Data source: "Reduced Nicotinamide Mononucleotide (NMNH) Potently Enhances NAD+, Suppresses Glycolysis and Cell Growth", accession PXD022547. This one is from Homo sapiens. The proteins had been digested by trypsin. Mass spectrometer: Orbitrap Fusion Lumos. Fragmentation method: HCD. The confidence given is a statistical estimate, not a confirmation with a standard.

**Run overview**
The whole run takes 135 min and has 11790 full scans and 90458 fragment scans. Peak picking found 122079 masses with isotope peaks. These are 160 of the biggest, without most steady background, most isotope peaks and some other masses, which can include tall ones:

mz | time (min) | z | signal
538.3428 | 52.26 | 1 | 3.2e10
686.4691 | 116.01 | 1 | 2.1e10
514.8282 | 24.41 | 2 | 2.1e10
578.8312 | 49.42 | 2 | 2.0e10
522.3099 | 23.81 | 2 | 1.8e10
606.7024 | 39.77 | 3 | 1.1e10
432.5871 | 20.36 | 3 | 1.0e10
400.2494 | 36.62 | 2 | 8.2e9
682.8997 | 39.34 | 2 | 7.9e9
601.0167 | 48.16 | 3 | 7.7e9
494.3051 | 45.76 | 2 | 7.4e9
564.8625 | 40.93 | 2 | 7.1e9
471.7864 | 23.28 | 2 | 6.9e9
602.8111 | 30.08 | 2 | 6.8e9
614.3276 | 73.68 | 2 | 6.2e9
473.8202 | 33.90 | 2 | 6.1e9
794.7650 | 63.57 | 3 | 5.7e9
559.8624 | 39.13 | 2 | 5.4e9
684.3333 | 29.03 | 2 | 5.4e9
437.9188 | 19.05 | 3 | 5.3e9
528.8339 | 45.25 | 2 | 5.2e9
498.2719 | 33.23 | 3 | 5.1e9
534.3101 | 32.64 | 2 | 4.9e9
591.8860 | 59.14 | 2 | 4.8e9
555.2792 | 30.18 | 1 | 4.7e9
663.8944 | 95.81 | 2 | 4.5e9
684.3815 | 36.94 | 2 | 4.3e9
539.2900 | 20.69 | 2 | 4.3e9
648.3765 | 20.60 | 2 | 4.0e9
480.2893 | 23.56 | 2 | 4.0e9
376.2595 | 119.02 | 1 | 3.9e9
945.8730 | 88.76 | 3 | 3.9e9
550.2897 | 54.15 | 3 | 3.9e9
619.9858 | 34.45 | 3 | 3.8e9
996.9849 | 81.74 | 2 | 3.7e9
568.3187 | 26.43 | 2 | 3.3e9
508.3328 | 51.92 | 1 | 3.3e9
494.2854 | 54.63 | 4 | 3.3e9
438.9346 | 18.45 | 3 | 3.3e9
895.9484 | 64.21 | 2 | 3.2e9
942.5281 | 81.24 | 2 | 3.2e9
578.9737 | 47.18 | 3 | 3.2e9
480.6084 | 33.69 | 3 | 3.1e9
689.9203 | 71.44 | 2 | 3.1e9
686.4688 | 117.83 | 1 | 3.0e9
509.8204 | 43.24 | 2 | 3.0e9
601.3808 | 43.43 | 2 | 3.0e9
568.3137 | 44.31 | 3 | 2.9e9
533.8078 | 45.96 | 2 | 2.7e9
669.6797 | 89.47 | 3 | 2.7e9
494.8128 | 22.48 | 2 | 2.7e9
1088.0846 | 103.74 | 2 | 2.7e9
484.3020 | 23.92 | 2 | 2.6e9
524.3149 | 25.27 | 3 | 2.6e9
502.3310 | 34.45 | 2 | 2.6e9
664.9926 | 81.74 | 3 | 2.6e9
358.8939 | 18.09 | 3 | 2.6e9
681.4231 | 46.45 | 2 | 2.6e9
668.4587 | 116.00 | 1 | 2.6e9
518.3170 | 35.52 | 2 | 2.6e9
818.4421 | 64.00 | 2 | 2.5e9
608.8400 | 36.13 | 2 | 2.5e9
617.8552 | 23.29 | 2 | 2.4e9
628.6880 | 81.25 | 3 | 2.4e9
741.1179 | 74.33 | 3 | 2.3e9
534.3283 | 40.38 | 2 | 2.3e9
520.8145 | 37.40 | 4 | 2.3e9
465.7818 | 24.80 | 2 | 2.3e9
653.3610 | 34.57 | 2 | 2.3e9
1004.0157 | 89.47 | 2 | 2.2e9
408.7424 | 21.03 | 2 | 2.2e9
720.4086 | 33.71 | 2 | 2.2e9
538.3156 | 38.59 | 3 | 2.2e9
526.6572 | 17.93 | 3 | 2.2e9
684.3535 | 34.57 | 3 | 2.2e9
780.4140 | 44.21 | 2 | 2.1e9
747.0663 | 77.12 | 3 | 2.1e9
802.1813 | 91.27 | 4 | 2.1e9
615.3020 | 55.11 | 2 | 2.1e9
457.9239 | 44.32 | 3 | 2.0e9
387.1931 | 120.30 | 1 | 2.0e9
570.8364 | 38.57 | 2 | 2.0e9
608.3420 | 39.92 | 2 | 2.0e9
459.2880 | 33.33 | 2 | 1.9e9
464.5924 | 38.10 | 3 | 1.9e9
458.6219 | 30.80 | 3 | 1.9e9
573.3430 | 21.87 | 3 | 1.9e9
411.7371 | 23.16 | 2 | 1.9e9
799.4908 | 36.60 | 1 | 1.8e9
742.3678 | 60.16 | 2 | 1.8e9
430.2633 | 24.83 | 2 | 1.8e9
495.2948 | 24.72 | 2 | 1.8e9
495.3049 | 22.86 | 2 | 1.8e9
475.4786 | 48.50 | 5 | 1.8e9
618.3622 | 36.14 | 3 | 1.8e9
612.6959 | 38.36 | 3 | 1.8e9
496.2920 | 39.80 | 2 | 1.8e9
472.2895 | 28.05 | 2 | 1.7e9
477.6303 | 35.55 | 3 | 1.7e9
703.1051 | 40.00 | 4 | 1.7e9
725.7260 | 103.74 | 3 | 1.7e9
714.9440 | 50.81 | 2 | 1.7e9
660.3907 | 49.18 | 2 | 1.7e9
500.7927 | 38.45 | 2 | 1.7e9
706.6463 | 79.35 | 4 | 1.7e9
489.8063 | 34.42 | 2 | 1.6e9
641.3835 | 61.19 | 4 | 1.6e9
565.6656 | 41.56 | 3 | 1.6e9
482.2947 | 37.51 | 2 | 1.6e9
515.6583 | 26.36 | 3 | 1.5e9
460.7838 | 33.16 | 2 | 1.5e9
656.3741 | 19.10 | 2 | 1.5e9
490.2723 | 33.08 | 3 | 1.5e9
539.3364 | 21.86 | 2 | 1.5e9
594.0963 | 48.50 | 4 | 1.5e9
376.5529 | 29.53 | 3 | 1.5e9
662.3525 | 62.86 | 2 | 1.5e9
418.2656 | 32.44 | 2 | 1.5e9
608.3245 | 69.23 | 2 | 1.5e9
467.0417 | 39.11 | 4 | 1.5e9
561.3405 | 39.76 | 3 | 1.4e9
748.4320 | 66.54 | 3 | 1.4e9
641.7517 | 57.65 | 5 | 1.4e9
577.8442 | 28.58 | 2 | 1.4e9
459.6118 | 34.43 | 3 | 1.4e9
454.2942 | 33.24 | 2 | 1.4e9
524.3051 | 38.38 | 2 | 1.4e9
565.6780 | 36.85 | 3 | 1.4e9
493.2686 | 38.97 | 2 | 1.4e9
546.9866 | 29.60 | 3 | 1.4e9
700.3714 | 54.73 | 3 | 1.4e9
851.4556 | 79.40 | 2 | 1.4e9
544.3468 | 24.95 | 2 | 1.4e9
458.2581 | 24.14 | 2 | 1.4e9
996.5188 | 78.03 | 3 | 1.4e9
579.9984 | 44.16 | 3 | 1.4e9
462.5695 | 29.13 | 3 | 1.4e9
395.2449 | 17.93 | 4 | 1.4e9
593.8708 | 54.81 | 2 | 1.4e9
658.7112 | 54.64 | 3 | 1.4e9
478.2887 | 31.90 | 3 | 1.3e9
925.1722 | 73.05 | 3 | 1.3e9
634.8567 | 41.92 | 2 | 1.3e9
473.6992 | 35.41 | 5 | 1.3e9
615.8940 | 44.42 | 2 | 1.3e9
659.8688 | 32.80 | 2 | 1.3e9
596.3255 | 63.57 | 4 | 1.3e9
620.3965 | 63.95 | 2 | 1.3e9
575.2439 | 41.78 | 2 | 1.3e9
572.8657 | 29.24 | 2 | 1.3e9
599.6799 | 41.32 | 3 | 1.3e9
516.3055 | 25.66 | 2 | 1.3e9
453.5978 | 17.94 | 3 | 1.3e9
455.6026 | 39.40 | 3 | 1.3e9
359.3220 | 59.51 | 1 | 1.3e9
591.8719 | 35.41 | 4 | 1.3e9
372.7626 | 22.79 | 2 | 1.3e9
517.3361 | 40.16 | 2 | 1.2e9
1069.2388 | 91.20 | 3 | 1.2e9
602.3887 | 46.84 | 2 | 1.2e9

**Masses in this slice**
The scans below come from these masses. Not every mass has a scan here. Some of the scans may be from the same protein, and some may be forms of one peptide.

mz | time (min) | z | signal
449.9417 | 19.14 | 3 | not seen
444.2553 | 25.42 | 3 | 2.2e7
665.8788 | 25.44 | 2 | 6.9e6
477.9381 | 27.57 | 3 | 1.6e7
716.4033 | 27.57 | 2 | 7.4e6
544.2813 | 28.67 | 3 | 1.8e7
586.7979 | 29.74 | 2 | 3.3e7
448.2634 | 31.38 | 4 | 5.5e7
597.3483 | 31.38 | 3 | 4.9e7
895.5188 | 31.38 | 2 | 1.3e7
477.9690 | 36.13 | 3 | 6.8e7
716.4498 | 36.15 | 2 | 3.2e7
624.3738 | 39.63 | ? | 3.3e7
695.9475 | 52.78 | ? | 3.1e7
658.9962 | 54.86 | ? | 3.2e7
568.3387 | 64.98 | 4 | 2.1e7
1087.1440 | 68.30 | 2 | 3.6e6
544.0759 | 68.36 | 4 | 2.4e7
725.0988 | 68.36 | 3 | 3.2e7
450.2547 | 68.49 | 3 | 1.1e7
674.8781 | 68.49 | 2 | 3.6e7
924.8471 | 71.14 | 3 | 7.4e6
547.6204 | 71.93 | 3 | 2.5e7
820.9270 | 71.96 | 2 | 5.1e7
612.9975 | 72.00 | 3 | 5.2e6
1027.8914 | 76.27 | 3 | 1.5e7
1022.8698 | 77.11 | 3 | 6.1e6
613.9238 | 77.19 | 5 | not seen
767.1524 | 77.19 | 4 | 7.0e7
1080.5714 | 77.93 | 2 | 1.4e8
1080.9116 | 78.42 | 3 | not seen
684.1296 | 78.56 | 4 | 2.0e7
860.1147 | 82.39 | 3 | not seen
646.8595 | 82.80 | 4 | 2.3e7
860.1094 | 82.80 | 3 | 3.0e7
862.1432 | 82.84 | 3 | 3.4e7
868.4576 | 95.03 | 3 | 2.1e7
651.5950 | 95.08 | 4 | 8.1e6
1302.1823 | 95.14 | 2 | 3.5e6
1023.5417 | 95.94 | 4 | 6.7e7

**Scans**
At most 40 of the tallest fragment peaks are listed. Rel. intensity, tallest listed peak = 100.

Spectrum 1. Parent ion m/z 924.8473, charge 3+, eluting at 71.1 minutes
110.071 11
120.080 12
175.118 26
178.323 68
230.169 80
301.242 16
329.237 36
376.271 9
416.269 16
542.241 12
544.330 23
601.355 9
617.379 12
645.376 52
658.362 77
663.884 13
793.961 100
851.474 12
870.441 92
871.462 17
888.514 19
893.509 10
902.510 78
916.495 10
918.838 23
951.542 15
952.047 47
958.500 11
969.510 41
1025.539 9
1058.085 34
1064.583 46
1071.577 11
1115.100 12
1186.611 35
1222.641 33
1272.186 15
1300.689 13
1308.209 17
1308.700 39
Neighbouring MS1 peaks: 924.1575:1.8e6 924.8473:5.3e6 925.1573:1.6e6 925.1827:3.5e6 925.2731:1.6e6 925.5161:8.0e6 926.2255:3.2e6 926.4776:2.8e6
Peak labels: 793.96 y13^2; 870.44 y9; 230.17 cleaved tag; 902.51 b12^2; 658.36 y7; 645.38 b4; 952.05 b13^2; 1064.58 y18^2; 969.51 y10; 329.24 b1; 1186.61 b9; 1058.09 b15^2; 1222.64 y21^2; 175.12 y1; 918.84 precursor-H2O^3; 544.33 b3; 871.46 b6; 416.27 b2; 301.24 a1; 951.54 y16^2; 663.88 y11^2; 1115.10 y19^2; 617.38 a4; 120.08 imm(F); 851.47 y14^2; 542.24 internal PESLD; 958.50 b7; 1071.58 b8; 893.51 b12-H2O^2
Hits:
1. [TMT6plex]-VSQTPESLDFLK[TMT6plex]VPDQGAAGVR (prob. 0.99)
From: Unconventional myosin-Ie (MYO1E, Q12965)

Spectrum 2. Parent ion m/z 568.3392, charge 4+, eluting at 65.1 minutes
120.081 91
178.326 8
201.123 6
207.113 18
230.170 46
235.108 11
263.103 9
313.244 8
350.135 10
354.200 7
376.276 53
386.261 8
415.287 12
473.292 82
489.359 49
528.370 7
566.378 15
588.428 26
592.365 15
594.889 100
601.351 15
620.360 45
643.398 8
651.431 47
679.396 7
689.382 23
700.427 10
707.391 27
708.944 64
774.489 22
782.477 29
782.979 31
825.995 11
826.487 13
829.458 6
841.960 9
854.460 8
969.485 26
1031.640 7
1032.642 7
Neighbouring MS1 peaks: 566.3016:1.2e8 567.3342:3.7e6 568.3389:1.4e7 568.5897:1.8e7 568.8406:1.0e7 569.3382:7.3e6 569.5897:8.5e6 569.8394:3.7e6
Peak labels: 594.89 y7^2; 120.08 imm(F); 473.29 b2; 708.94 y9^2; 376.28 y1; 489.36 y2; 651.43 y8^2; 230.17 cleaved tag; 620.36 b3; 782.98 y10^2 isotope; 782.48 y10^2; 707.39 b4; 969.49 b6; 588.43 y3; 689.38 b4-H2O; 774.49 y5; 207.11 internal FS-CO; 601.35 internal GK[TMT6plex]GE; 566.38 y6^2; 592.37 a3; 415.29 internal GK[TMT6plex]; 826.00 y11^2; 235.11 internal FS; 700.43 y9-NH3^2; 350.14 internal SFD; 263.10 internal FD; 841.96 b11^2; 643.40 internal DLGK[TMT6plex]; 854.46 b5; 679.40 a4; 354.20 b4^2; 528.37 internal LGK[TMT6plex]
Hits:
1. DK[TMT6plex]FSFDLGK[TMT6plex]GEVIK[TMT6plex] (prob. 0.99)
From: Peptidyl-prolyl cis-trans isomerase FKBP4 (FKBP4, Q02790)

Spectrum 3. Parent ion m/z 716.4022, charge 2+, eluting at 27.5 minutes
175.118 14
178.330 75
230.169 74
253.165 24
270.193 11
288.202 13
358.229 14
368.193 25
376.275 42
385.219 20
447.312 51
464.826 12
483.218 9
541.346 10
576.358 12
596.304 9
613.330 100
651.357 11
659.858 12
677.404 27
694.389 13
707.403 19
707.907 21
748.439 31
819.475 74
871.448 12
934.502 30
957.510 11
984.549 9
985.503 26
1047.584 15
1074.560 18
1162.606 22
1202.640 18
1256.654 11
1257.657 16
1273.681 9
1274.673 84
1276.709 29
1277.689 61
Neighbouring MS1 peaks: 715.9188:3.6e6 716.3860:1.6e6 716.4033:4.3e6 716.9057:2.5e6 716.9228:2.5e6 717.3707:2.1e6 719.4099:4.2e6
Peak labels: 613.33 b5; 819.48 y6; 230.17 cleaved tag; 447.31 y2; 376.28 y1; 748.44 y5; 934.50 y7; 677.40 y4; 985.50 b9; 368.19 b3-NH3; 253.17 b2-NH3; 1162.61 y9; 707.91 precursor-H2O^2 isotope; 385.22 b3; 707.40 precursor-H2O^2; 1047.58 y8; 576.36 y3; 659.86 y10^2; 270.19 b2; 596.30 b5-NH3
Hits:
1. IRDIDAATEAK[TMT6plex] (prob. 0.99)
From: Oxysterol-binding protein-related protein 9 (OSBPL9, Q96SU4)

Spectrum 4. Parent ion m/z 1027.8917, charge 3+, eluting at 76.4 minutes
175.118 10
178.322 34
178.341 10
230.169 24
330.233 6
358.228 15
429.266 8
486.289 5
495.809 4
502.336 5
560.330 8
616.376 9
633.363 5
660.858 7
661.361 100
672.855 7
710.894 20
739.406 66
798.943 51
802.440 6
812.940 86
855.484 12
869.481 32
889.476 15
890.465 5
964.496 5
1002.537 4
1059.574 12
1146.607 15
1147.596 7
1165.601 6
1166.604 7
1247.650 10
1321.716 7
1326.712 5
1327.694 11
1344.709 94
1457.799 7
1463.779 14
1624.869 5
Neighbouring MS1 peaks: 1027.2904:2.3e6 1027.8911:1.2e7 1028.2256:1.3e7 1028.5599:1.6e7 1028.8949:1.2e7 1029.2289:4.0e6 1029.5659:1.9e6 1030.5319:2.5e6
Peak labels: 661.36 b8^2; 1344.71 y13; 812.94 b11^2; 739.41 b10^2; 869.48 b12^2; 230.17 cleaved tag; 710.89 b9^2; 889.48 y8; 1146.61 y11; 358.23 b1; 1059.57 y10; 1327.69 y13-NH3; 175.12 y1; 1247.65 y12; 616.38 y5; 560.33 b6^2; 429.27 b2; 1457.80 y14; 1321.72 b8; 672.86 y13^2; 802.44 y7; 330.23 a1; 502.34 y4; 1326.71 y13-H2O; 486.29 b3; 1624.87 b11; 495.81 b5^2
Hits:
1. [TMT6plex]-QAGFK[TMT6plex]ESDVGFIPTSGLSGENLITR (prob. 0.99)
From: HBS1-like protein (HBS1L, Q9Y450)

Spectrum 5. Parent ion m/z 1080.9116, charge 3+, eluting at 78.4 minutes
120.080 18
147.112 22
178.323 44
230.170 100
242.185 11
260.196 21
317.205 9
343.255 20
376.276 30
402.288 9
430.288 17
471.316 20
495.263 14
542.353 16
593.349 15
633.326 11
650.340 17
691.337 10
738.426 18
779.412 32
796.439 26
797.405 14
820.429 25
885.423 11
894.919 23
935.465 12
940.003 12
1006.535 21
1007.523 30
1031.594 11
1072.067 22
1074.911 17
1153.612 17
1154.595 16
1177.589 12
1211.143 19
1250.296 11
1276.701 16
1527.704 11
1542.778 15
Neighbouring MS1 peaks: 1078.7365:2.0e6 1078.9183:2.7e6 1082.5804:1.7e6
Peak labels: 230.17 cleaved tag; 376.28 y1; 820.43 y5; 343.26 b1; 471.32 b2; 120.08 imm(F); 1074.91 precursor-NH3^3; 542.35 b3; 940.00 b13^2; 1177.59 y8; 935.47 y6; 1031.59 b8
Hits:
1. [TMT6plex]-LQAFSAAIESC[Carbamidomethyl]NK[TMT6plex]ALELDSNNEK[TMT6plex] at M+1 (prob. 0.90)
From: Peptidyl-prolyl cis-trans isomerase FKBP4 (FKBP4, Q02790)

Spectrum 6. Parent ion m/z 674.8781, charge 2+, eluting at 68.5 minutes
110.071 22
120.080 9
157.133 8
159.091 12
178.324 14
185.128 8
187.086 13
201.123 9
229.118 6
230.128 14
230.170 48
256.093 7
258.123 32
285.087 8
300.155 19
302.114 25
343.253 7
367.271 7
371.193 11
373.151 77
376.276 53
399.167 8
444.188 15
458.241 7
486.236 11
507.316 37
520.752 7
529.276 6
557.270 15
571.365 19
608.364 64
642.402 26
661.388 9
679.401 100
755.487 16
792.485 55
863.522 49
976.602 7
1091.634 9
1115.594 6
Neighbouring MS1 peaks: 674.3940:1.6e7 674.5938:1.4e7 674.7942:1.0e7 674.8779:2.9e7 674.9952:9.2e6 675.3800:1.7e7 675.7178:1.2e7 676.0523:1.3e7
Peak labels: 679.40 y4; 373.15 b3; 608.36 y3; 792.49 y5; 376.28 y1; 863.52 y6; 230.17 cleaved tag; 507.32 y2; 258.12 b2; 302.11 internal WD; 300.16 internal DIA; 557.27 b5; 230.13 a2; 159.09 imm(W); 486.24 b4; 201.12 internal DI-CO; 661.39 y4-H2O; 1091.63 y8; 157.13 internal IA-CO; 185.13 internal IA; 458.24 a4; 976.60 y7; 529.28 a5; 229.12 internal DI
Hits:
1. AWDIAIATMK[TMT6plex] (prob. 0.99)
From: Peptidyl-prolyl cis-trans isomerase FKBP4 (FKBP4, Q02790)

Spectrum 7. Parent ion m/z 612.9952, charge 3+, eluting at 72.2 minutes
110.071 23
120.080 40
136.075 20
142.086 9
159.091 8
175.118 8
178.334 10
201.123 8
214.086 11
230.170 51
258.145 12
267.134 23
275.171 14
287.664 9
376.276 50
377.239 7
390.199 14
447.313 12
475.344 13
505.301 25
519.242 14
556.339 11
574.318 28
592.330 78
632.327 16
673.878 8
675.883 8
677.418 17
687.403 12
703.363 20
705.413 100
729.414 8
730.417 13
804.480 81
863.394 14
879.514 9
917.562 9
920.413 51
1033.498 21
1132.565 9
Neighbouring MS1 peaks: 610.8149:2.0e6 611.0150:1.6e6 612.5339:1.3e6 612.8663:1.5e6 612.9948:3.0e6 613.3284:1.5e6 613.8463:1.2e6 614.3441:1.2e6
Peak labels: 705.41 y5; 804.48 y6; 230.17 cleaved tag; 376.28 y1; 120.08 imm(F); 1033.50 b6; 136.08 imm(Y); 687.40 y5-H2O; 1132.57 b7; 377.24 b1
Hits:
1. [TMT6plex]-FYGLYC[Carbamidomethyl]VQSGGK[TMT6plex] (prob. 0.30)
From: Phosphatidylinositol 4-phosphate 5-kinase type-1 gamma (PIP5K1C, O60331), if the peptide is right

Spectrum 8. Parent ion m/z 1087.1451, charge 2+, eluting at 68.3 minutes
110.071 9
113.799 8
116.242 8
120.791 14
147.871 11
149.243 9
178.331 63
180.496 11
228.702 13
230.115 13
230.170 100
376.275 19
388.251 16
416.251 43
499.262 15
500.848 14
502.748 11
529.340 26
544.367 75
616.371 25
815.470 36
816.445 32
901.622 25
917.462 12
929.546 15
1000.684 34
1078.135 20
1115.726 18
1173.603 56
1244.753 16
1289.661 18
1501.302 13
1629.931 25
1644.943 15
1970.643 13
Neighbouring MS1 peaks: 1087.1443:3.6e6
Peak labels: 230.17 cleaved tag; 544.37 y3; 1173.60 b8; 416.25 b1; 815.47 b10^2; 1000.68 y5; 816.45 b5; 529.34 b2; 1629.93 b10; 616.37 b3; 901.62 y4; 1078.14 precursor-H2O^2; 376.28 y1; 1115.73 y6; 1244.75 y7; 388.25 a1; 1644.94 y11; 929.55 b6
Hits:
1. [TMT6plex]-WLSAEIEDVK[TMT6plex]PAK[TMT6plex] (prob. 0.99)
From: NADH dehydrogenase [ubiquinone] 1 alpha subcomplex subunit 9, mitochondrial (NDUFA9, Q16795)

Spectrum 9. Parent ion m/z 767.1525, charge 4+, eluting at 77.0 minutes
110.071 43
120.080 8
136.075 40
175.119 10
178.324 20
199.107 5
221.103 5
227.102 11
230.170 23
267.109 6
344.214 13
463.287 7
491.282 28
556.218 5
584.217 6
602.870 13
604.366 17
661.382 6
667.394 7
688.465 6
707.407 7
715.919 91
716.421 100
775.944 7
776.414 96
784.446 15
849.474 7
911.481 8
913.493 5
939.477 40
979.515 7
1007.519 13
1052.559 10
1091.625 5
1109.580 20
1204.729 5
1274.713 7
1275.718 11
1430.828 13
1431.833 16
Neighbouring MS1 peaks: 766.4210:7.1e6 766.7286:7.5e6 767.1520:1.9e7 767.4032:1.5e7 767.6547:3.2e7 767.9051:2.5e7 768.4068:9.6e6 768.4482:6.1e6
Peak labels: 716.42 y10^2 isotope; 776.41 b5; 715.92 y10^2; 110.07 imm(H); 136.08 imm(Y); 939.48 b6; 491.28 b2; 230.17 cleaved tag; 1109.58 b8; 604.37 b3; 1431.83 y10 isotope; 784.45 y11^2; 1430.83 y10; 1007.52 y15^2; 344.21 b1; 602.87 y8^2; 227.10 internal PE; 175.12 y1; 1052.56 b7; 120.08 imm(F); 911.48 a6; 775.94 y11-NH3^2; 667.39 y9^2; 707.41 y10-NH3^2; 463.29 a2; 267.11 internal EH; 661.38 b4; 688.47 y4; 913.49 y13^2; 1204.73 y8; 199.11 internal PE-CO
Hits:
1. [TMT6plex]-NFIGDYIGMEEHPELQQFVGK[TMT6plex]R (prob. 0.99)
From: Unconventional myosin-Ie (MYO1E, Q12965)

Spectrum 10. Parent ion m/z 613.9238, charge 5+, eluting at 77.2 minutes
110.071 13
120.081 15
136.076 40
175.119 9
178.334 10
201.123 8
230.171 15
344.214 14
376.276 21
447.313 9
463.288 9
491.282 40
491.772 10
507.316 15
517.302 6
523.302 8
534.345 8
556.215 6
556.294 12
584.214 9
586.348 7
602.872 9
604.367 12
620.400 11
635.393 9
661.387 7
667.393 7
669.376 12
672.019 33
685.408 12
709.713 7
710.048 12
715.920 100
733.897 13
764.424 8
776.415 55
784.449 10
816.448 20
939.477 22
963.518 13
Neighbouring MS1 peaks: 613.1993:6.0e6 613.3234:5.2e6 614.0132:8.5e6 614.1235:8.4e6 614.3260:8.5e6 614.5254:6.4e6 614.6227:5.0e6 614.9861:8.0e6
The same neutral mass as scan 9, at another charge and at about the same time. The peaks in common include that scan's b4, b5, b6, y1, y8^2, y9^2, y10^2 and y11^2.
Peak labels: 715.92 y10^2; 776.42 b5; 136.08 imm(Y); 491.28 b2; 672.02 y15^3; 939.48 b6; 230.17 cleaved tag; 120.08 imm(F); 344.21 b1; 110.07 imm(H); 604.37 b3; 710.05 y16^3 isotope; 784.45 y11^2; 602.87 y8^2; 463.29 a2; 175.12 y1; 523.30 y11^3; 709.71 y16^3; 661.39 b4; 667.39 y9^2
Hits:
1. [TMT6plex]-NFIGDYIGMEEHPELQQFVGK[TMT6plex]R (prob. 0.99)
From: Unconventional myosin-Ie (MYO1E, Q12965)
Likely interfering peptide: [TMT6plex]-ELNVMFIETSAK[TMT6plex] (3+), giving 376.28 y1; 447.31 y2; 534.35 y3; 635.39 y4; 685.41 b4; 816.45 b5; 963.52 b6

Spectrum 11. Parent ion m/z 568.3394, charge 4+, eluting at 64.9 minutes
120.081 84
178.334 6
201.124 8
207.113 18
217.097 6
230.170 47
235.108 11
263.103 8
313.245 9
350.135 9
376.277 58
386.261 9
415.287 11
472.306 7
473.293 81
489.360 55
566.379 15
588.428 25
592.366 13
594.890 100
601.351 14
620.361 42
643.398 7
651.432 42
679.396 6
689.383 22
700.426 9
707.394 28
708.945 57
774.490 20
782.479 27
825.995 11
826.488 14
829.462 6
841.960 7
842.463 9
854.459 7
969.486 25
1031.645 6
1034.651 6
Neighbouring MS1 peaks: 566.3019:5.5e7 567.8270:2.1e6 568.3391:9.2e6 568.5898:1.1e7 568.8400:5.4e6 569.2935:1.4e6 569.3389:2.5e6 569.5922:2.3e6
The same precursor as scan 2 and at about the same time. Shared peaks include scan 2's y3, y5, y6^2, y7^2, y8^2, y9^2, y10^2 and y11^2.
Peak labels: 594.89 y7^2; 120.08 imm(F); 473.29 b2; 376.28 y1; 708.95 y9^2; 489.36 y2; 230.17 cleaved tag; 651.43 y8^2; 620.36 b3; 707.39 b4; 782.48 y10^2; 588.43 y3; 969.49 b6; 689.38 b4-H2O; 774.49 y5; 207.11 internal FS-CO; 566.38 y6^2; 601.35 internal GK[TMT6plex]GE; 592.37 a3; 235.11 internal FS; 826.00 y11^2; 415.29 internal GK[TMT6plex]; 700.43 y9-NH3^2; 350.14 internal SFD; 842.46 b11^2 isotope; 263.10 internal FD; 472.31 internal GK[TMT6plex]G; 841.96 b11^2; 854.46 b5; 643.40 internal DLGK[TMT6plex]; 679.40 a4; 217.10 internal FS-H2O
Hits:
1. DK[TMT6plex]FSFDLGK[TMT6plex]GEVIK[TMT6plex] (prob. 0.99)
From: Peptidyl-prolyl cis-trans isomerase FKBP4 (FKBP4, Q02790)

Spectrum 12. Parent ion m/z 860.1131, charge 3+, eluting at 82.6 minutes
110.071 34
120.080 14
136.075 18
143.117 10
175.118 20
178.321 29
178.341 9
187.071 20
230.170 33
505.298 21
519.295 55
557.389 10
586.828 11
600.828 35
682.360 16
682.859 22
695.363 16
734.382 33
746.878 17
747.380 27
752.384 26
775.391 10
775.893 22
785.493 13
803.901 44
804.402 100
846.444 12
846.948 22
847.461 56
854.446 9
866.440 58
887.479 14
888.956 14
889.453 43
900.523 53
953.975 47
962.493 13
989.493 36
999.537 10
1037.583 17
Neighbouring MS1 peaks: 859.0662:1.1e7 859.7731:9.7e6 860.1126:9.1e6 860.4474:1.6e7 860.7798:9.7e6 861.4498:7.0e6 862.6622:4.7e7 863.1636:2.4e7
Peak labels: 866.44 b13^2; 847.46 y7; 230.17 cleaved tag; 734.38 y6; 752.38 b11^2; 175.12 y1; 136.08 imm(Y); 695.36 b10^2; 887.48 b5-NH3; 120.08 imm(F); 962.49 y8; 854.45 precursor-NH3^3
Hits:
1. [TMT6plex]-ELRFEIGEGENLDLPYGLER (prob. 0.90)
From: Peptidyl-prolyl cis-trans isomerase FKBP4 (FKBP4, Q02790)

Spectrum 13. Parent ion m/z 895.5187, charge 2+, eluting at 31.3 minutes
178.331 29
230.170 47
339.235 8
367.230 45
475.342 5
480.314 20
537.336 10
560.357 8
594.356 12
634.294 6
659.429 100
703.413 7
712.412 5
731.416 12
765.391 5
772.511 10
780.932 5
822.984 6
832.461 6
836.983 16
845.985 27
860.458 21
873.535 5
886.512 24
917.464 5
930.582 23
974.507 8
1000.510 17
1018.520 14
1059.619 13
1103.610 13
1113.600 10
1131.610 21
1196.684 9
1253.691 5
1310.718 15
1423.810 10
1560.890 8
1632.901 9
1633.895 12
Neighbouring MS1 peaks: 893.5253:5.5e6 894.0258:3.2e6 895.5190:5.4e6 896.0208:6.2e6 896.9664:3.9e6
Peak labels: 659.43 y4; 230.17 cleaved tag; 367.23 b1; 886.51 precursor-H2O^2; 930.58 y7; 860.46 b6; 1131.61 b9; 480.31 b2; 1000.51 b8-H2O; 836.98 b12^2; 1310.72 y11; 1018.52 b8; 1059.62 y8; 1103.61 a9; 731.42 b5; 594.36 b4; 1113.60 b9-H2O; 772.51 y5; 537.34 b3; 1423.81 y12; 1196.68 y9; 339.24 a1; 703.41 y12-H2O^2; 832.46 a6; 712.41 y12^2; 475.34 y2; 1253.69 y10
Hits:
1. [TMT6plex]-HLGGHEGTIPSK[TMT6plex]V (prob. 0.99)
From: Acyl-coenzyme A thioesterase 1 (ACOT1, Q86TX2) (or a close relative)

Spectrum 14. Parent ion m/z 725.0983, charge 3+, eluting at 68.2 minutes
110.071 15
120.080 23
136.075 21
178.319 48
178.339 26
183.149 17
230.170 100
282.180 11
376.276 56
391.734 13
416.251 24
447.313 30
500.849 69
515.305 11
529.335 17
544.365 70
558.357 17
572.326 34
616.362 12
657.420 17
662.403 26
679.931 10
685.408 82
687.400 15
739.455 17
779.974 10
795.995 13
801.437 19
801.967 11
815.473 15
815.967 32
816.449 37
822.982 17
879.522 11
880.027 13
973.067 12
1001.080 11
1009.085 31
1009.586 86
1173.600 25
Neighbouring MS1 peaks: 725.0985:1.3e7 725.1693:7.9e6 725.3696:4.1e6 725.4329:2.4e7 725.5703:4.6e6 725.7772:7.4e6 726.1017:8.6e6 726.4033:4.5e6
The same neutral mass as scan 8, at another charge and at about the same time. Shared peaks include that scan's b1, b2, b3, b5, b8, b10^2, y1 and y3.
Peak labels: 230.17 cleaved tag; 544.37 y3; 500.85 y5^2; 376.28 y1; 816.45 b5; 447.31 y2; 1173.60 b8; 416.25 b1; 558.36 y6^2; 529.34 b2; 822.98 y11^2; 687.40 b4; 815.47 b10^2; 880.03 y12^2 isotope; 616.36 b3; 879.52 y12^2
Hits:
1. [TMT6plex]-WLSAEIEDVK[TMT6plex]PAK[TMT6plex] (prob. 0.99)
From: NADH dehydrogenase [ubiquinone] 1 alpha subcomplex subunit 9, mitochondrial (NDUFA9, Q16795)

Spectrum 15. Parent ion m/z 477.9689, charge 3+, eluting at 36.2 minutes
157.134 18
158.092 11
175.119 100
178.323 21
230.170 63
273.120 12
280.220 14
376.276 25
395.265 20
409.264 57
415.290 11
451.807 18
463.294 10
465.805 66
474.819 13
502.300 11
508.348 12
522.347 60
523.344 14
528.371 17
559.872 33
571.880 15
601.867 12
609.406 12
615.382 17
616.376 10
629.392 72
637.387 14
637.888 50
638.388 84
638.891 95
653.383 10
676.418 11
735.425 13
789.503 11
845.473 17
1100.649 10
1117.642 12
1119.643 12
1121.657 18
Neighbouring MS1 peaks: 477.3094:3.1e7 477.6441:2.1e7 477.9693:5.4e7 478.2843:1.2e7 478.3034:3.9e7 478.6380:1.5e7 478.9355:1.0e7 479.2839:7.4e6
Peak labels: 175.12 y1; 629.39 b7^2; 465.81 b4^2; 230.17 cleaved tag; 522.35 b5^2; 409.26 b3^2; 845.47 y7; 615.38 y5; 571.88 b6^2; 273.12 y2-NH3; 502.30 y4; 158.09 y1-NH3
Hits:
1. [TMT6plex]-K[TMT6plex]TELLVDR (prob. 0.99)
From: Mitochondrial intermediate peptidase (MIPEP, Q99797) (or a close relative)

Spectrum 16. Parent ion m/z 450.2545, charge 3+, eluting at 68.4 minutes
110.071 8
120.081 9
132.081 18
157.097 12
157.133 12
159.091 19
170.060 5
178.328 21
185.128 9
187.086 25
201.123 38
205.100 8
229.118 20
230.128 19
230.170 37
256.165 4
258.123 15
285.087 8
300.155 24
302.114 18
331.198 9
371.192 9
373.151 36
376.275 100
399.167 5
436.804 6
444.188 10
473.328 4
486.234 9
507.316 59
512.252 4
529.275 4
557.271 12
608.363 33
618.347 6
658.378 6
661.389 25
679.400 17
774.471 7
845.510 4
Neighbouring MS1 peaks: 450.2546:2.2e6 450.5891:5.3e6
Same neutral mass as scan 6, in a different charge state and at about the same time. Shared peaks include that scan's b2, b3, b4, b5, y1, y2, y3 and y4.
Peak labels: 376.28 y1; 507.32 y2; 201.12 internal DI-CO; 230.17 cleaved tag; 373.15 b3; 608.36 y3; 661.39 y4-H2O; 300.16 internal DIA; 229.12 internal DI; 230.13 a2; 159.09 imm(W); 302.11 internal WD; 679.40 y4; 258.12 b2; 557.27 b5; 157.13 internal IA-CO; 185.13 internal IA; 486.23 b4; 331.20 y4-H2O^2; 774.47 y5-H2O; 529.28 a5; 256.17 internal AIA; 845.51 y6-H2O
Hits:
1. AWDIAIATMK[TMT6plex] (prob. 0.99)
From: Peptidyl-prolyl cis-trans isomerase FKBP4 (FKBP4, Q02790)

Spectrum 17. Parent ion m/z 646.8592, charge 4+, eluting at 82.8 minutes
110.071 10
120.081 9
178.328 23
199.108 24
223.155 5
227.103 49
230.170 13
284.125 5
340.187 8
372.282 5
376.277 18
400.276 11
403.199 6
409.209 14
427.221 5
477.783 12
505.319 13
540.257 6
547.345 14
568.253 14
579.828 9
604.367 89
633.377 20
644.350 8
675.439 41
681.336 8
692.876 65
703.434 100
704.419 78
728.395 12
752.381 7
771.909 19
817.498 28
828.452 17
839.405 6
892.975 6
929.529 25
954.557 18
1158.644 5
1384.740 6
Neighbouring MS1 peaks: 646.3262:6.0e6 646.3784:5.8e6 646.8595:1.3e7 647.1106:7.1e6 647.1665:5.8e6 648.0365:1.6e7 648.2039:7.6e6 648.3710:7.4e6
Peak labels: 703.43 b5; 604.37 b4; 704.42 y4; 692.88 y10^2; 227.10 internal PE; 675.44 a5; 817.50 y5; 929.53 b7; 199.11 internal PE-CO; 633.38 y3; 771.91 y12^2; 376.28 y1; 954.56 y6; 828.45 y13^2; 568.25 internal PEGFH; 547.35 b3; 505.32 y2; 230.17 cleaved tag; 477.78 y6^2; 728.40 y11^2; 400.28 b2; 110.07 imm(H); 120.08 imm(F); 579.83 y8^2; 681.34 internal PEGFHI; 340.19 internal PEL; 644.35 y9^2; 1384.74 y10; 892.98 y14^2; 427.22 internal PELS; 1158.64 y8; 372.28 a2; 284.13 internal PEG
Hits:
1. [TMT6plex]-GLFGVPELSAPEGFHIAQEK[TMT6plex] (prob. 0.99)
From: Mitochondrial intermediate peptidase (MIPEP, Q99797)

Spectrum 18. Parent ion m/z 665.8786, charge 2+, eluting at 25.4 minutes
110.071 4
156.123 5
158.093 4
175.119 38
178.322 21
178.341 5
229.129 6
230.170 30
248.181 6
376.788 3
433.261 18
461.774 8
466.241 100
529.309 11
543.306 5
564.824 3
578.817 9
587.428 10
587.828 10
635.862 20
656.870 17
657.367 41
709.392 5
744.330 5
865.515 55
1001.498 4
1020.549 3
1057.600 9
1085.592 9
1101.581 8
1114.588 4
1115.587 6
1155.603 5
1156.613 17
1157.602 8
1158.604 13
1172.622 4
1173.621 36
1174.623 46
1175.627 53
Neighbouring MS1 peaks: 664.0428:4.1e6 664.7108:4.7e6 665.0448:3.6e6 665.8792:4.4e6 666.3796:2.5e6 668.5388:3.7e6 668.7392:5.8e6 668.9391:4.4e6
Peak labels: 466.24 y4; 865.52 b3; 657.37 precursor-NH3^2; 175.12 y1; 230.17 cleaved tag; 656.87 precursor-H2O^2; 587.43 b1; 1085.59 b5; 578.82 b6^2; 461.77 b4^2; 229.13 y2-NH3; 744.33 y6; 543.31 b5^2; 158.09 y1-NH3
Hits:
1. [TMT6plex]-K[TMT6plex]YDGYAR (prob. 0.90)
From: Unconventional myosin-Ie (MYO1E, Q12965)

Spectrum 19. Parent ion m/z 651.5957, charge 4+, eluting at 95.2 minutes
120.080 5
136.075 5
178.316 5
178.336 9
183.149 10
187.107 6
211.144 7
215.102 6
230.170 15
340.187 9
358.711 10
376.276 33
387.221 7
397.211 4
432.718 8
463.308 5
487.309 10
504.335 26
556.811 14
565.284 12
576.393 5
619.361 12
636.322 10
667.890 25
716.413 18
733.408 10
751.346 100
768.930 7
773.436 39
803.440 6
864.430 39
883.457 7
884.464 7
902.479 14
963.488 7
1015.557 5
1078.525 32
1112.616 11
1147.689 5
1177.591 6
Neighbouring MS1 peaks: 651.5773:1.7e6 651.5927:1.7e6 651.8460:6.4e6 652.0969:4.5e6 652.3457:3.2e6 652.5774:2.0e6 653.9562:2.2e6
Peak labels: 751.35 b5; 773.44 y5; 864.43 b6; 376.28 y1; 1078.53 b8; 504.34 y2; 716.41 y4; 230.17 cleaved tag; 556.81 y8^2; 902.48 y6; 565.28 b3; 619.36 y3; 1112.62 y8; 636.32 b4; 487.31 y2-NH3; 183.15 internal PL-CO; 358.71 y4^2; 340.19 internal PLE; 211.14 internal PL; 387.22 y5^2; 884.46 y6-H2O; 215.10 internal VD; 187.11 internal VD-CO; 1177.59 b9; 136.08 imm(Y); 1015.56 y7; 397.21 internal PLEG
Hits:
1. [TMT6plex]-DGYADIVDVLNSPLEGPDQK[TMT6plex] (prob. 0.99)
From: Acyl-coenzyme A thioesterase 1 (ACOT1, Q86TX2) (or a close relative)

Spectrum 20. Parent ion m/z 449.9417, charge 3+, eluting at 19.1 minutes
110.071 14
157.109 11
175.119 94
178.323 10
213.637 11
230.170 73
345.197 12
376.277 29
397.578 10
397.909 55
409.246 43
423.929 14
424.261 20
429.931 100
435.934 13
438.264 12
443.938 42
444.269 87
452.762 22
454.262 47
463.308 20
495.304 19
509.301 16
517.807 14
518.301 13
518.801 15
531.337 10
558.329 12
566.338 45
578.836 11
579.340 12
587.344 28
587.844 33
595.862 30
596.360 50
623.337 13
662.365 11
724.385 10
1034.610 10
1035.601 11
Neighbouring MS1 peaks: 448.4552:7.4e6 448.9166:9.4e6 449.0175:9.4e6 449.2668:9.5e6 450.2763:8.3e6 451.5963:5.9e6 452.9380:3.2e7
Peak labels: 175.12 y1; 444.27 precursor-NH3^3; 230.17 cleaved tag; 409.25 b3^2; 443.94 precursor-H2O^3; 452.76 b4^2; 509.30 b5^2; 345.20 b1; 579.34 b6-NH3^2 isotope; 578.84 b6-NH3^2; 157.11 y1-H2O; 531.34 y4
Hits:
1. [TMT6plex]-DK[TMT6plex]DSIRR (prob. 0.98)
From: NADH dehydrogenase [ubiquinone] 1 alpha subcomplex subunit 9, mitochondrial (NDUFA9, Q16795)

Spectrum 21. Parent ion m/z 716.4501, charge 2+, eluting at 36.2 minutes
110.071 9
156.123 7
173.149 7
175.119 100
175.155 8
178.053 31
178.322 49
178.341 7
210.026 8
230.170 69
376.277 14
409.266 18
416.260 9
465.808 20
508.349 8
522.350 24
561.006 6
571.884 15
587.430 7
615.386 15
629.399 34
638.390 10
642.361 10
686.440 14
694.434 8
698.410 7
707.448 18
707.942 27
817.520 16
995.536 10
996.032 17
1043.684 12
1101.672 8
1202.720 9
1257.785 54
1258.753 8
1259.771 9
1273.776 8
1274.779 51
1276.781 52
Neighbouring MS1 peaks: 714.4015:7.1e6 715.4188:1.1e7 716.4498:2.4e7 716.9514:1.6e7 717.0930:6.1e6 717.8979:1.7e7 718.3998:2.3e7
Same neutral mass as scan 15, at another charge and at about the same time. The peaks in common include scan 15's b4^2, b5^2, b6^2, b7^2, y1 and y5.
Peak labels: 175.12 y1; 230.17 cleaved tag; 1257.79 b7; 629.40 b7^2; 707.94 precursor-NH3^2; 522.35 b5^2; 465.81 b4^2; 707.45 precursor-H2O^2; 817.52 b3; 615.39 y5; 571.88 b6^2; 1043.68 b5; 587.43 b1
Hits:
1. [TMT6plex]-K[TMT6plex]TELLVDR (prob. 0.95)
From: Mitochondrial intermediate peptidase (MIPEP, Q99797) (or a close relative)

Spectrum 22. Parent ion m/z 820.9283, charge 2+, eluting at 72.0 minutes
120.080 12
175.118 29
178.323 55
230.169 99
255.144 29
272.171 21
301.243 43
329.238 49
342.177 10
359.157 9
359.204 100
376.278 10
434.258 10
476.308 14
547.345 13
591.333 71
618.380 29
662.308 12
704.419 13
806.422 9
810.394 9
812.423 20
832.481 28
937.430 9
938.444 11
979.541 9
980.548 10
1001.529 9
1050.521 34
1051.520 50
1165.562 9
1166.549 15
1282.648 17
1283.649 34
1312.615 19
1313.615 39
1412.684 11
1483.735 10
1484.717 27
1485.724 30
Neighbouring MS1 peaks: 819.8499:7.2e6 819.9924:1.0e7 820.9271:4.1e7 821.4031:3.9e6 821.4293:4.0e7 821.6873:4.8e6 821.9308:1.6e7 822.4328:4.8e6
Peak labels: 359.20 y3; 230.17 cleaved tag; 591.33 b3; 329.24 b1; 301.24 a1; 1050.52 y9; 175.12 y1; 255.14 y2-NH3; 832.48 b5; 272.17 y2; 1312.62 y11; 1282.65 b9; 476.31 b2; 704.42 b4; 120.08 imm(F); 662.31 y6; 980.55 b6 isotope; 342.18 y3-NH3; 979.54 b6; 937.43 y8
Hits:
1. [TMT6plex]-VFDLQFSTDSPR (prob. 0.99)
From: Condensin complex subunit 2 (NCAPH, Q15003)

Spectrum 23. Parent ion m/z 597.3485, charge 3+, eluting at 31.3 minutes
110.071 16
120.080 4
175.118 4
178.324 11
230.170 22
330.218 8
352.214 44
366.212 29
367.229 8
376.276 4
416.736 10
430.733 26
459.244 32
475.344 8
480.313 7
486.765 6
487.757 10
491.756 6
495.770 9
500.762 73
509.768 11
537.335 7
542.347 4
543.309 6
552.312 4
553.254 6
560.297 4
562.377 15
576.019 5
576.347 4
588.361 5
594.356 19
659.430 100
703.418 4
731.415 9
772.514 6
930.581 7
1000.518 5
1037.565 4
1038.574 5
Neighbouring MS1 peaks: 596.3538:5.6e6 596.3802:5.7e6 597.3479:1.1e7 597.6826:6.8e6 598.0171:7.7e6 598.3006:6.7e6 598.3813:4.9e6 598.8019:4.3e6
The same neutral mass as scan 13, at another charge and at about the same time. Shared peaks include that scan's b2, b3, b4, b5, y2, y4, y5 and y7.
Peak labels: 659.43 y4; 500.76 b8-H2O^2; 459.24 b7^2; 366.21 b5^2; 430.73 b6^2; 230.17 cleaved tag; 594.36 b4; 110.07 imm(H); 562.38 y3; 509.77 b8^2; 731.42 b5; 367.23 b1; 475.34 y2; 330.22 y4^2; 930.58 y7; 537.34 b3; 480.31 b2; 772.51 y5; 1000.52 b8-H2O; 576.35 b4-H2O; 703.42 a5; 542.35 internal PSK[TMT6plex]
Hits:
1. [TMT6plex]-HLGGHEGTIPSK[TMT6plex]V (prob. 0.99)
From: Acyl-coenzyme A thioesterase 1 (ACOT1, Q86TX2) (or a close relative)

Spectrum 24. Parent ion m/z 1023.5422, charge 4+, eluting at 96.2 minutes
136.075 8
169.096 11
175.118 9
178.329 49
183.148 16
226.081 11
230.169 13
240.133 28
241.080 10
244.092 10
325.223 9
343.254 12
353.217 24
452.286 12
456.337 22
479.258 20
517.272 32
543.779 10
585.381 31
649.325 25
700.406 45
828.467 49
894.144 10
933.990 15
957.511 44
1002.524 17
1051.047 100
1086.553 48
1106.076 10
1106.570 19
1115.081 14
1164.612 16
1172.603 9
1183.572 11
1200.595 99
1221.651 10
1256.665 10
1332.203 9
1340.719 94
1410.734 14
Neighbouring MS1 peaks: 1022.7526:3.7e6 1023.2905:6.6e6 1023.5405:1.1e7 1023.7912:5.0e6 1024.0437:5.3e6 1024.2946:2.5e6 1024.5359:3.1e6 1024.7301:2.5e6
Peak labels: -
Hits: none found

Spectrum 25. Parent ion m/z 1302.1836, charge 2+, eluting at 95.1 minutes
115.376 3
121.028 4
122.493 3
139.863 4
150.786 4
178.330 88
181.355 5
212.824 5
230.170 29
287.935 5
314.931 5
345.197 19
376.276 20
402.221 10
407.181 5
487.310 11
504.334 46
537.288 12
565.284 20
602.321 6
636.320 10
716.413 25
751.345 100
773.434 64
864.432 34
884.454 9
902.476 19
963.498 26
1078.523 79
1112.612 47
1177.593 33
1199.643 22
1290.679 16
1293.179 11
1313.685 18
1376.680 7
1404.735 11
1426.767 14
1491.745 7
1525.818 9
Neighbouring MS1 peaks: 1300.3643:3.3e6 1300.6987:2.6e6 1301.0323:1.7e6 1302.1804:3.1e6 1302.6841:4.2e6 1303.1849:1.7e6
Same neutral mass as scan 19, at another charge and at about the same time. The peaks in common include scan 19's b8, b9, y1, y2, y4, y5, y6 and y8.
Peak labels: 751.35 b5; 1078.52 b8; 773.43 y5; 1112.61 y8; 504.33 y2; 864.43 b6; 1177.59 b9; 230.17 cleaved tag; 963.50 b7; 716.41 y4; 1199.64 y9; 565.28 b3; 376.28 y1; 345.20 b1; 902.48 y6; 1313.69 y10; 1290.68 b10; 1426.77 y11; 537.29 a3; 487.31 y2-NH3; 1404.74 b11; 1293.18 precursor-H2O^2; 636.32 b4; 402.22 b2; 1491.75 b12
Hits:
1. [TMT6plex]-DGYADIVDVLNSPLEGPDQK[TMT6plex] (prob. 0.99)
From: Acyl-coenzyme A thioesterase 1 (ACOT1, Q86TX2) (or a close relative)

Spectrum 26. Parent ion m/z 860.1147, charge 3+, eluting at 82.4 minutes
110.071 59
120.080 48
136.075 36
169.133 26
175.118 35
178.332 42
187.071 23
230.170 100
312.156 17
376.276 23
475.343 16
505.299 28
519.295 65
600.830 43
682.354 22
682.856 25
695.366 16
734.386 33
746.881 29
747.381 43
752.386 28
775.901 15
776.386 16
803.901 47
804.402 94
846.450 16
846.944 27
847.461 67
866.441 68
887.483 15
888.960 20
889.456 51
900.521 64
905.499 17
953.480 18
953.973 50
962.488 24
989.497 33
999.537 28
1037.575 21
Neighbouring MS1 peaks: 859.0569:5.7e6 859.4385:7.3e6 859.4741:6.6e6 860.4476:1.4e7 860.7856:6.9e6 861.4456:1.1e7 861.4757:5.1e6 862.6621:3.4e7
Same precursor as scan 12 and at about the same time. The peaks in common include scan 12's b10^2, b11^2, b13^2, y1, y6, y7 and y8.
Peak labels: 230.17 cleaved tag; 866.44 b13^2; 847.46 y7; 120.08 imm(F); 136.08 imm(Y); 175.12 y1; 734.39 y6; 752.39 b11^2; 962.49 y8; 695.37 b10^2; 887.48 b5-NH3
Hits:
1. [TMT6plex]-ELRFEIGEGENLDLPYGLER (prob. 0.90)
From: Peptidyl-prolyl cis-trans isomerase FKBP4 (FKBP4, Q02790)

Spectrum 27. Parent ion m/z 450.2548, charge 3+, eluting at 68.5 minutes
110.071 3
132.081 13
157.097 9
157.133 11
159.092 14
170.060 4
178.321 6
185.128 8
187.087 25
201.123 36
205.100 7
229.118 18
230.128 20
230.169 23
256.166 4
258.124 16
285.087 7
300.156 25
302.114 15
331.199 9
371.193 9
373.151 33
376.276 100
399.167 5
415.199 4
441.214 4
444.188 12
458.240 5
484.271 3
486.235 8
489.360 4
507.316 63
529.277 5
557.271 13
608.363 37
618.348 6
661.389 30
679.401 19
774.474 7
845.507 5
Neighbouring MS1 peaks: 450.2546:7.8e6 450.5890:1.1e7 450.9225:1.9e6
Same precursor as scan 16 and at about the same time. The peaks in common include that scan's b2, b3, b4, b5, y1, y2, y3 and y4.
Peak labels: 376.28 y1; 507.32 y2; 608.36 y3; 201.12 internal DI-CO; 373.15 b3; 661.39 y4-H2O; 300.16 internal DIA; 230.17 cleaved tag; 230.13 a2; 679.40 y4; 229.12 internal DI; 258.12 b2; 302.11 internal WD; 159.09 imm(W); 557.27 b5; 157.13 internal IA-CO; 331.20 y4-H2O^2; 185.13 internal IA; 486.24 b4; 774.47 y5-H2O; 529.28 a5; 458.24 a4; 845.51 y6-H2O; 415.20 internal WDI; 256.17 internal AIA
Hits:
1. AWDIAIATMK[TMT6plex] (prob. 0.99)
From: Peptidyl-prolyl cis-trans isomerase FKBP4 (FKBP4, Q02790)

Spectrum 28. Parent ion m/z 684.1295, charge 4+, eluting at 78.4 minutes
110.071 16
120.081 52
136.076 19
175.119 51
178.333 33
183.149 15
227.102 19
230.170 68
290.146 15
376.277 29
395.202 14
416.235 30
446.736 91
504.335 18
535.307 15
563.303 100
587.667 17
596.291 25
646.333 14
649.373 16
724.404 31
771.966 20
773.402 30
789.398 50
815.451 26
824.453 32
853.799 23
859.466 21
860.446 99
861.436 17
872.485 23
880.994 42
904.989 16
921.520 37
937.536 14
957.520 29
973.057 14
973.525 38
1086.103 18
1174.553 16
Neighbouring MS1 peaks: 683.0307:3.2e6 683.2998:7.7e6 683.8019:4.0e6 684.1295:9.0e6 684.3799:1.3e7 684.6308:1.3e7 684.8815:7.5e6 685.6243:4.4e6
Peak labels: 563.30 b3; 446.74 y7^2; 230.17 cleaved tag; 120.08 imm(F); 175.12 y1; 789.40 b5; 880.99 y13^2; 973.53 b7; 921.52 b13^2; 824.45 y12^2; 724.40 y17^3; 416.24 b2; 815.45 b18^3; 596.29 y10^2; 853.80 b19^3; 872.49 y13-NH3^2; 771.97 b10^2; 227.10 internal PE; 1086.10 y17^2; 587.67 y13^3; 1174.55 y10-NH3; 290.15 y2; 535.31 a3; 937.54 y14^2; 973.06 y15^2
Hits:
1. [TMT6plex]-DAFPEAIIVK[TMT6plex]PSDIFGREDR (prob. 0.99)
From: NADH dehydrogenase [ubiquinone] 1 alpha subcomplex subunit 9, mitochondrial (NDUFA9, Q16795)

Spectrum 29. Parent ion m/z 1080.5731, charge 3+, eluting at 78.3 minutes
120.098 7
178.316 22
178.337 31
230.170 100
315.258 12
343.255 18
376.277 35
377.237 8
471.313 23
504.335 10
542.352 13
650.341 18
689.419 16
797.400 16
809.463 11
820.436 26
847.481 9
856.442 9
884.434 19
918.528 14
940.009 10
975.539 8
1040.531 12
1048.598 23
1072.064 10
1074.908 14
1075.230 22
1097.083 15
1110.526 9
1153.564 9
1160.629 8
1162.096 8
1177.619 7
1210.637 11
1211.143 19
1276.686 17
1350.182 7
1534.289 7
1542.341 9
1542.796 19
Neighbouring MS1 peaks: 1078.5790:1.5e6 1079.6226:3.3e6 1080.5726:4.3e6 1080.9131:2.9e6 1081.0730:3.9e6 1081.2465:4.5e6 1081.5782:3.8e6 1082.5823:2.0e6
Peak labels: 230.17 cleaved tag; 376.28 y1; 820.44 y5; 471.31 b2; 1211.14 b18^2 isotope; 343.26 b1; 689.42 b4; 1074.91 precursor-NH3^3; 918.53 b7; 542.35 b3; 1040.53 y14^2; 315.26 a1; 1210.64 b18^2; 940.01 b13^2; 847.48 b6; 975.54 b14^2
Hits:
1. [TMT6plex]-LQAFSAAIESC[Carbamidomethyl]NK[TMT6plex]ALELDSNNEK[TMT6plex] (prob. 0.99)
From: Peptidyl-prolyl cis-trans isomerase FKBP4 (FKBP4, Q02790)

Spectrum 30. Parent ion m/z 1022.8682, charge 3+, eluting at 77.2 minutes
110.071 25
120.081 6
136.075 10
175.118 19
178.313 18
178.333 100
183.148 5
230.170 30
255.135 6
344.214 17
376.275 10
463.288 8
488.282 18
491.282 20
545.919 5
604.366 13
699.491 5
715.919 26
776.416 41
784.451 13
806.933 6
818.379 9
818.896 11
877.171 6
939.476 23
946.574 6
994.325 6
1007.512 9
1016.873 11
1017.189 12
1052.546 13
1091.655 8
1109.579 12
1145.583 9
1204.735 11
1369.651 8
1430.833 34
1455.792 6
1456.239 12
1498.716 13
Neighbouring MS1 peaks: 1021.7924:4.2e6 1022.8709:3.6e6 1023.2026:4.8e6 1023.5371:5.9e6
Peak labels: 776.42 b5; 1430.83 y10; 230.17 cleaved tag; 715.92 y10^2; 110.07 imm(H); 939.48 b6; 491.28 b2; 175.12 y1; 344.21 b1; 784.45 y11^2; 604.37 b3; 1052.55 b7; 1498.72 b11; 1109.58 b8; 1204.74 y8; 1016.87 precursor-NH3^3; 136.08 imm(Y); 1007.51 y15^2; 1145.58 y17^2; 818.38 b12^2; 1091.66 y7; 1369.65 b10; 463.29 a2; 120.08 imm(F); 946.57 y6-NH3
Hits:
1. [TMT6plex]-NFIGDYIGMEEHPELQQFVGK[TMT6plex]R at M+1 (prob. 0.99)
From: Unconventional myosin-Ie (MYO1E, Q12965)

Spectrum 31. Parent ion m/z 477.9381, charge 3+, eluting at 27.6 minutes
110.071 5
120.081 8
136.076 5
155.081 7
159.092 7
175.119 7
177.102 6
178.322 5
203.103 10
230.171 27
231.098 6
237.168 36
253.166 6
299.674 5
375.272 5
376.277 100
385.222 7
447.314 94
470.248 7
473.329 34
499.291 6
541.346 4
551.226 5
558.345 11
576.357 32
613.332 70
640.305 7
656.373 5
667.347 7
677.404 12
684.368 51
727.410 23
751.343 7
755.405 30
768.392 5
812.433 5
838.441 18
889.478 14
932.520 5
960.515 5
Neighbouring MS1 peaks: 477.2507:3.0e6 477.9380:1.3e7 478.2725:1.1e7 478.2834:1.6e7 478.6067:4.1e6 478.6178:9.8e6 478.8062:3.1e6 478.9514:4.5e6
Same neutral mass as scan 3, in a different charge state and at about the same time. The peaks in common include scan 3's b3, b5, y1, y2, y3 and y4.
Peak labels: 376.28 y1; 447.31 y2; 613.33 b5; 684.37 b6; 576.36 y3; 755.41 b7; 230.17 cleaved tag; 727.41 a7; 838.44 b8-H2O; 677.40 y4; 558.35 y3-H2O; 203.10 internal TE-CO; 667.35 b6-NH3; 385.22 b3; 253.17 b2-NH3; 231.10 internal TE; 656.37 a6
Hits:
1. IRDIDAATEAK[TMT6plex] (prob. 0.99)
From: Oxysterol-binding protein-related protein 9 (OSBPL9, Q96SU4)

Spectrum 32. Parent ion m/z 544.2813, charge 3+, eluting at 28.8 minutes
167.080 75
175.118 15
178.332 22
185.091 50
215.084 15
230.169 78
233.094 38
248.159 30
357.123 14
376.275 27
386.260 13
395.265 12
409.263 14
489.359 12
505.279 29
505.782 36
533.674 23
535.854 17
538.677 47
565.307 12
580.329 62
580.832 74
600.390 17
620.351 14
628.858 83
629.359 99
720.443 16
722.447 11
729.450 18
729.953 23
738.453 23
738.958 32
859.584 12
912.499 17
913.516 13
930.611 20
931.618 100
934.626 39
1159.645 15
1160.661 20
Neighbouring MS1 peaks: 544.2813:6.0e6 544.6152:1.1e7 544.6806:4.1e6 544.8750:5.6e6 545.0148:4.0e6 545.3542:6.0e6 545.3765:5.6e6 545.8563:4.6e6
Peak labels: -
Hits: no peptide assigned

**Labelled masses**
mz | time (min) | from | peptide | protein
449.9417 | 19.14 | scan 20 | [TMT6plex]-DK[TMT6plex]DSIRR | NDUFA9
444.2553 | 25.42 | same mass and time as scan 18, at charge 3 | [TMT6plex]-K[TMT6plex]YDGYAR | MYO1E
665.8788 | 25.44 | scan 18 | [TMT6plex]-K[TMT6plex]YDGYAR | MYO1E
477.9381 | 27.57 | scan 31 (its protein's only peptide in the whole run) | IRDIDAATEAK[TMT6plex] | OSBPL9 (rests on one peptide)
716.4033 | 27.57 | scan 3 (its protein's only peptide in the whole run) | IRDIDAATEAK[TMT6plex] | OSBPL9 (rests on one peptide)
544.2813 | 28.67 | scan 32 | unknown | -
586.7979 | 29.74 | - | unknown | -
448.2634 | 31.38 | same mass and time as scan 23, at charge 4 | [TMT6plex]-HLGGHEGTIPSK[TMT6plex]V | ACOT1 (or a close relative)
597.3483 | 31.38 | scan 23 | [TMT6plex]-HLGGHEGTIPSK[TMT6plex]V | ACOT1 (or a close relative)
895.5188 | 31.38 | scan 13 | [TMT6plex]-HLGGHEGTIPSK[TMT6plex]V | ACOT1 (or a close relative)
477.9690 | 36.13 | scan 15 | [TMT6plex]-K[TMT6plex]TELLVDR | MIPEP (or a close relative)
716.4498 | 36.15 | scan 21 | [TMT6plex]-K[TMT6plex]TELLVDR | MIPEP (or a close relative)
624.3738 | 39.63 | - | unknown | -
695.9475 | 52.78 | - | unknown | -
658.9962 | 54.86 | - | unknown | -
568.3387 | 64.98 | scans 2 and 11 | DK[TMT6plex]FSFDLGK[TMT6plex]GEVIK[TMT6plex] | FKBP4
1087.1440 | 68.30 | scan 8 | [TMT6plex]-WLSAEIEDVK[TMT6plex]PAK[TMT6plex] | NDUFA9
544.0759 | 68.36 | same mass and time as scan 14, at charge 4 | [TMT6plex]-WLSAEIEDVK[TMT6plex]PAK[TMT6plex] | NDUFA9
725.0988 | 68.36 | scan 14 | [TMT6plex]-WLSAEIEDVK[TMT6plex]PAK[TMT6plex] | NDUFA9
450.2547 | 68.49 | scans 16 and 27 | AWDIAIATMK[TMT6plex] | FKBP4
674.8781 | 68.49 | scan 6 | AWDIAIATMK[TMT6plex] | FKBP4
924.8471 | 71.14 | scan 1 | [TMT6plex]-VSQTPESLDFLK[TMT6plex]VPDQGAAGVR | MYO1E
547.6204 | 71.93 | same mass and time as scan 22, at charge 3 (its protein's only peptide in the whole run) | [TMT6plex]-VFDLQFSTDSPR | NCAPH (rests on one peptide)
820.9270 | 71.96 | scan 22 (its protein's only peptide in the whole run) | [TMT6plex]-VFDLQFSTDSPR | NCAPH (rests on one peptide)
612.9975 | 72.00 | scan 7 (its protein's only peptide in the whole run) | [TMT6plex]-FYGLYC[Carbamidomethyl]VQSGGK[TMT6plex] (only a guess) | PIP5K1C, if the peptide is right (rests on one peptide)
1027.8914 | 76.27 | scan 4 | [TMT6plex]-QAGFK[TMT6plex]ESDVGFIPTSGLSGENLITR | HBS1L
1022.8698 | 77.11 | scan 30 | [TMT6plex]-NFIGDYIGMEEHPELQQFVGK[TMT6plex]R at M+1 | MYO1E
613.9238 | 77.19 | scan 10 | [TMT6plex]-NFIGDYIGMEEHPELQQFVGK[TMT6plex]R | MYO1E
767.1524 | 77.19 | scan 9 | [TMT6plex]-NFIGDYIGMEEHPELQQFVGK[TMT6plex]R | MYO1E
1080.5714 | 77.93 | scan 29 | [TMT6plex]-LQAFSAAIESC[Carbamidomethyl]NK[TMT6plex]ALELDSNNEK[TMT6plex] | FKBP4
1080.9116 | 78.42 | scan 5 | [TMT6plex]-LQAFSAAIESC[Carbamidomethyl]NK[TMT6plex]ALELDSNNEK[TMT6plex] at M+1 | FKBP4
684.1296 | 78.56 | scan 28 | [TMT6plex]-DAFPEAIIVK[TMT6plex]PSDIFGREDR | NDUFA9
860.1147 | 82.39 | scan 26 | [TMT6plex]-ELRFEIGEGENLDLPYGLER | FKBP4
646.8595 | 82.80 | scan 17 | [TMT6plex]-GLFGVPELSAPEGFHIAQEK[TMT6plex] | MIPEP
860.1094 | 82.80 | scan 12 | [TMT6plex]-ELRFEIGEGENLDLPYGLER | FKBP4
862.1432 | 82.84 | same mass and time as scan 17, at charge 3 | [TMT6plex]-GLFGVPELSAPEGFHIAQEK[TMT6plex] | MIPEP
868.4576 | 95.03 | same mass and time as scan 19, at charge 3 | [TMT6plex]-DGYADIVDVLNSPLEGPDQK[TMT6plex] | ACOT1 (or a close relative)
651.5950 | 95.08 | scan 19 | [TMT6plex]-DGYADIVDVLNSPLEGPDQK[TMT6plex] | ACOT1 (or a close relative)
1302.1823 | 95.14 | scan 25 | [TMT6plex]-DGYADIVDVLNSPLEGPDQK[TMT6plex] | ACOT1 (or a close relative)
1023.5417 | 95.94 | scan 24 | unknown | -

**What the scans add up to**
- Scans 1, 9, 10, 18 and 30: 3 peptides of Unconventional myosin-Ie (MYO1E, Q12965). These scans cover residues 694-700, 740-761 and 1008-1029 of its 1108 residues.
- Scans 2, 5, 6, 11, 12, 16, 26, 27 and 29: 4 peptides of Peptidyl-prolyl cis-trans isomerase FKBP4 (FKBP4, Q02790). These scans cover residues 75-98, 187-206 and 332-354 of its 459 residues.
- Scans 8, 14, 20 and 28: 3 peptides of NADH dehydrogenase [ubiquinone] 1 alpha subcomplex subunit 9, mitochondrial (NDUFA9, Q16795). These scans cover residues 112-118, 193-212 and 361-373 of its 377 residues.
- Scans 13, 19, 23 and 25: 2 peptides of Acyl-coenzyme A thioesterase 1 (ACOT1, Q86TX2). These scans cover residues 287-306 and 409-421 of its 421 residues. Each could also come from a close relative.
- Scans 15, 17 and 21: 2 peptides of Mitochondrial intermediate peptidase (MIPEP, Q99797). These scans cover residues 64-83 and 87-94 of its 713 residues. 1 of the peptides could also come from a close relative.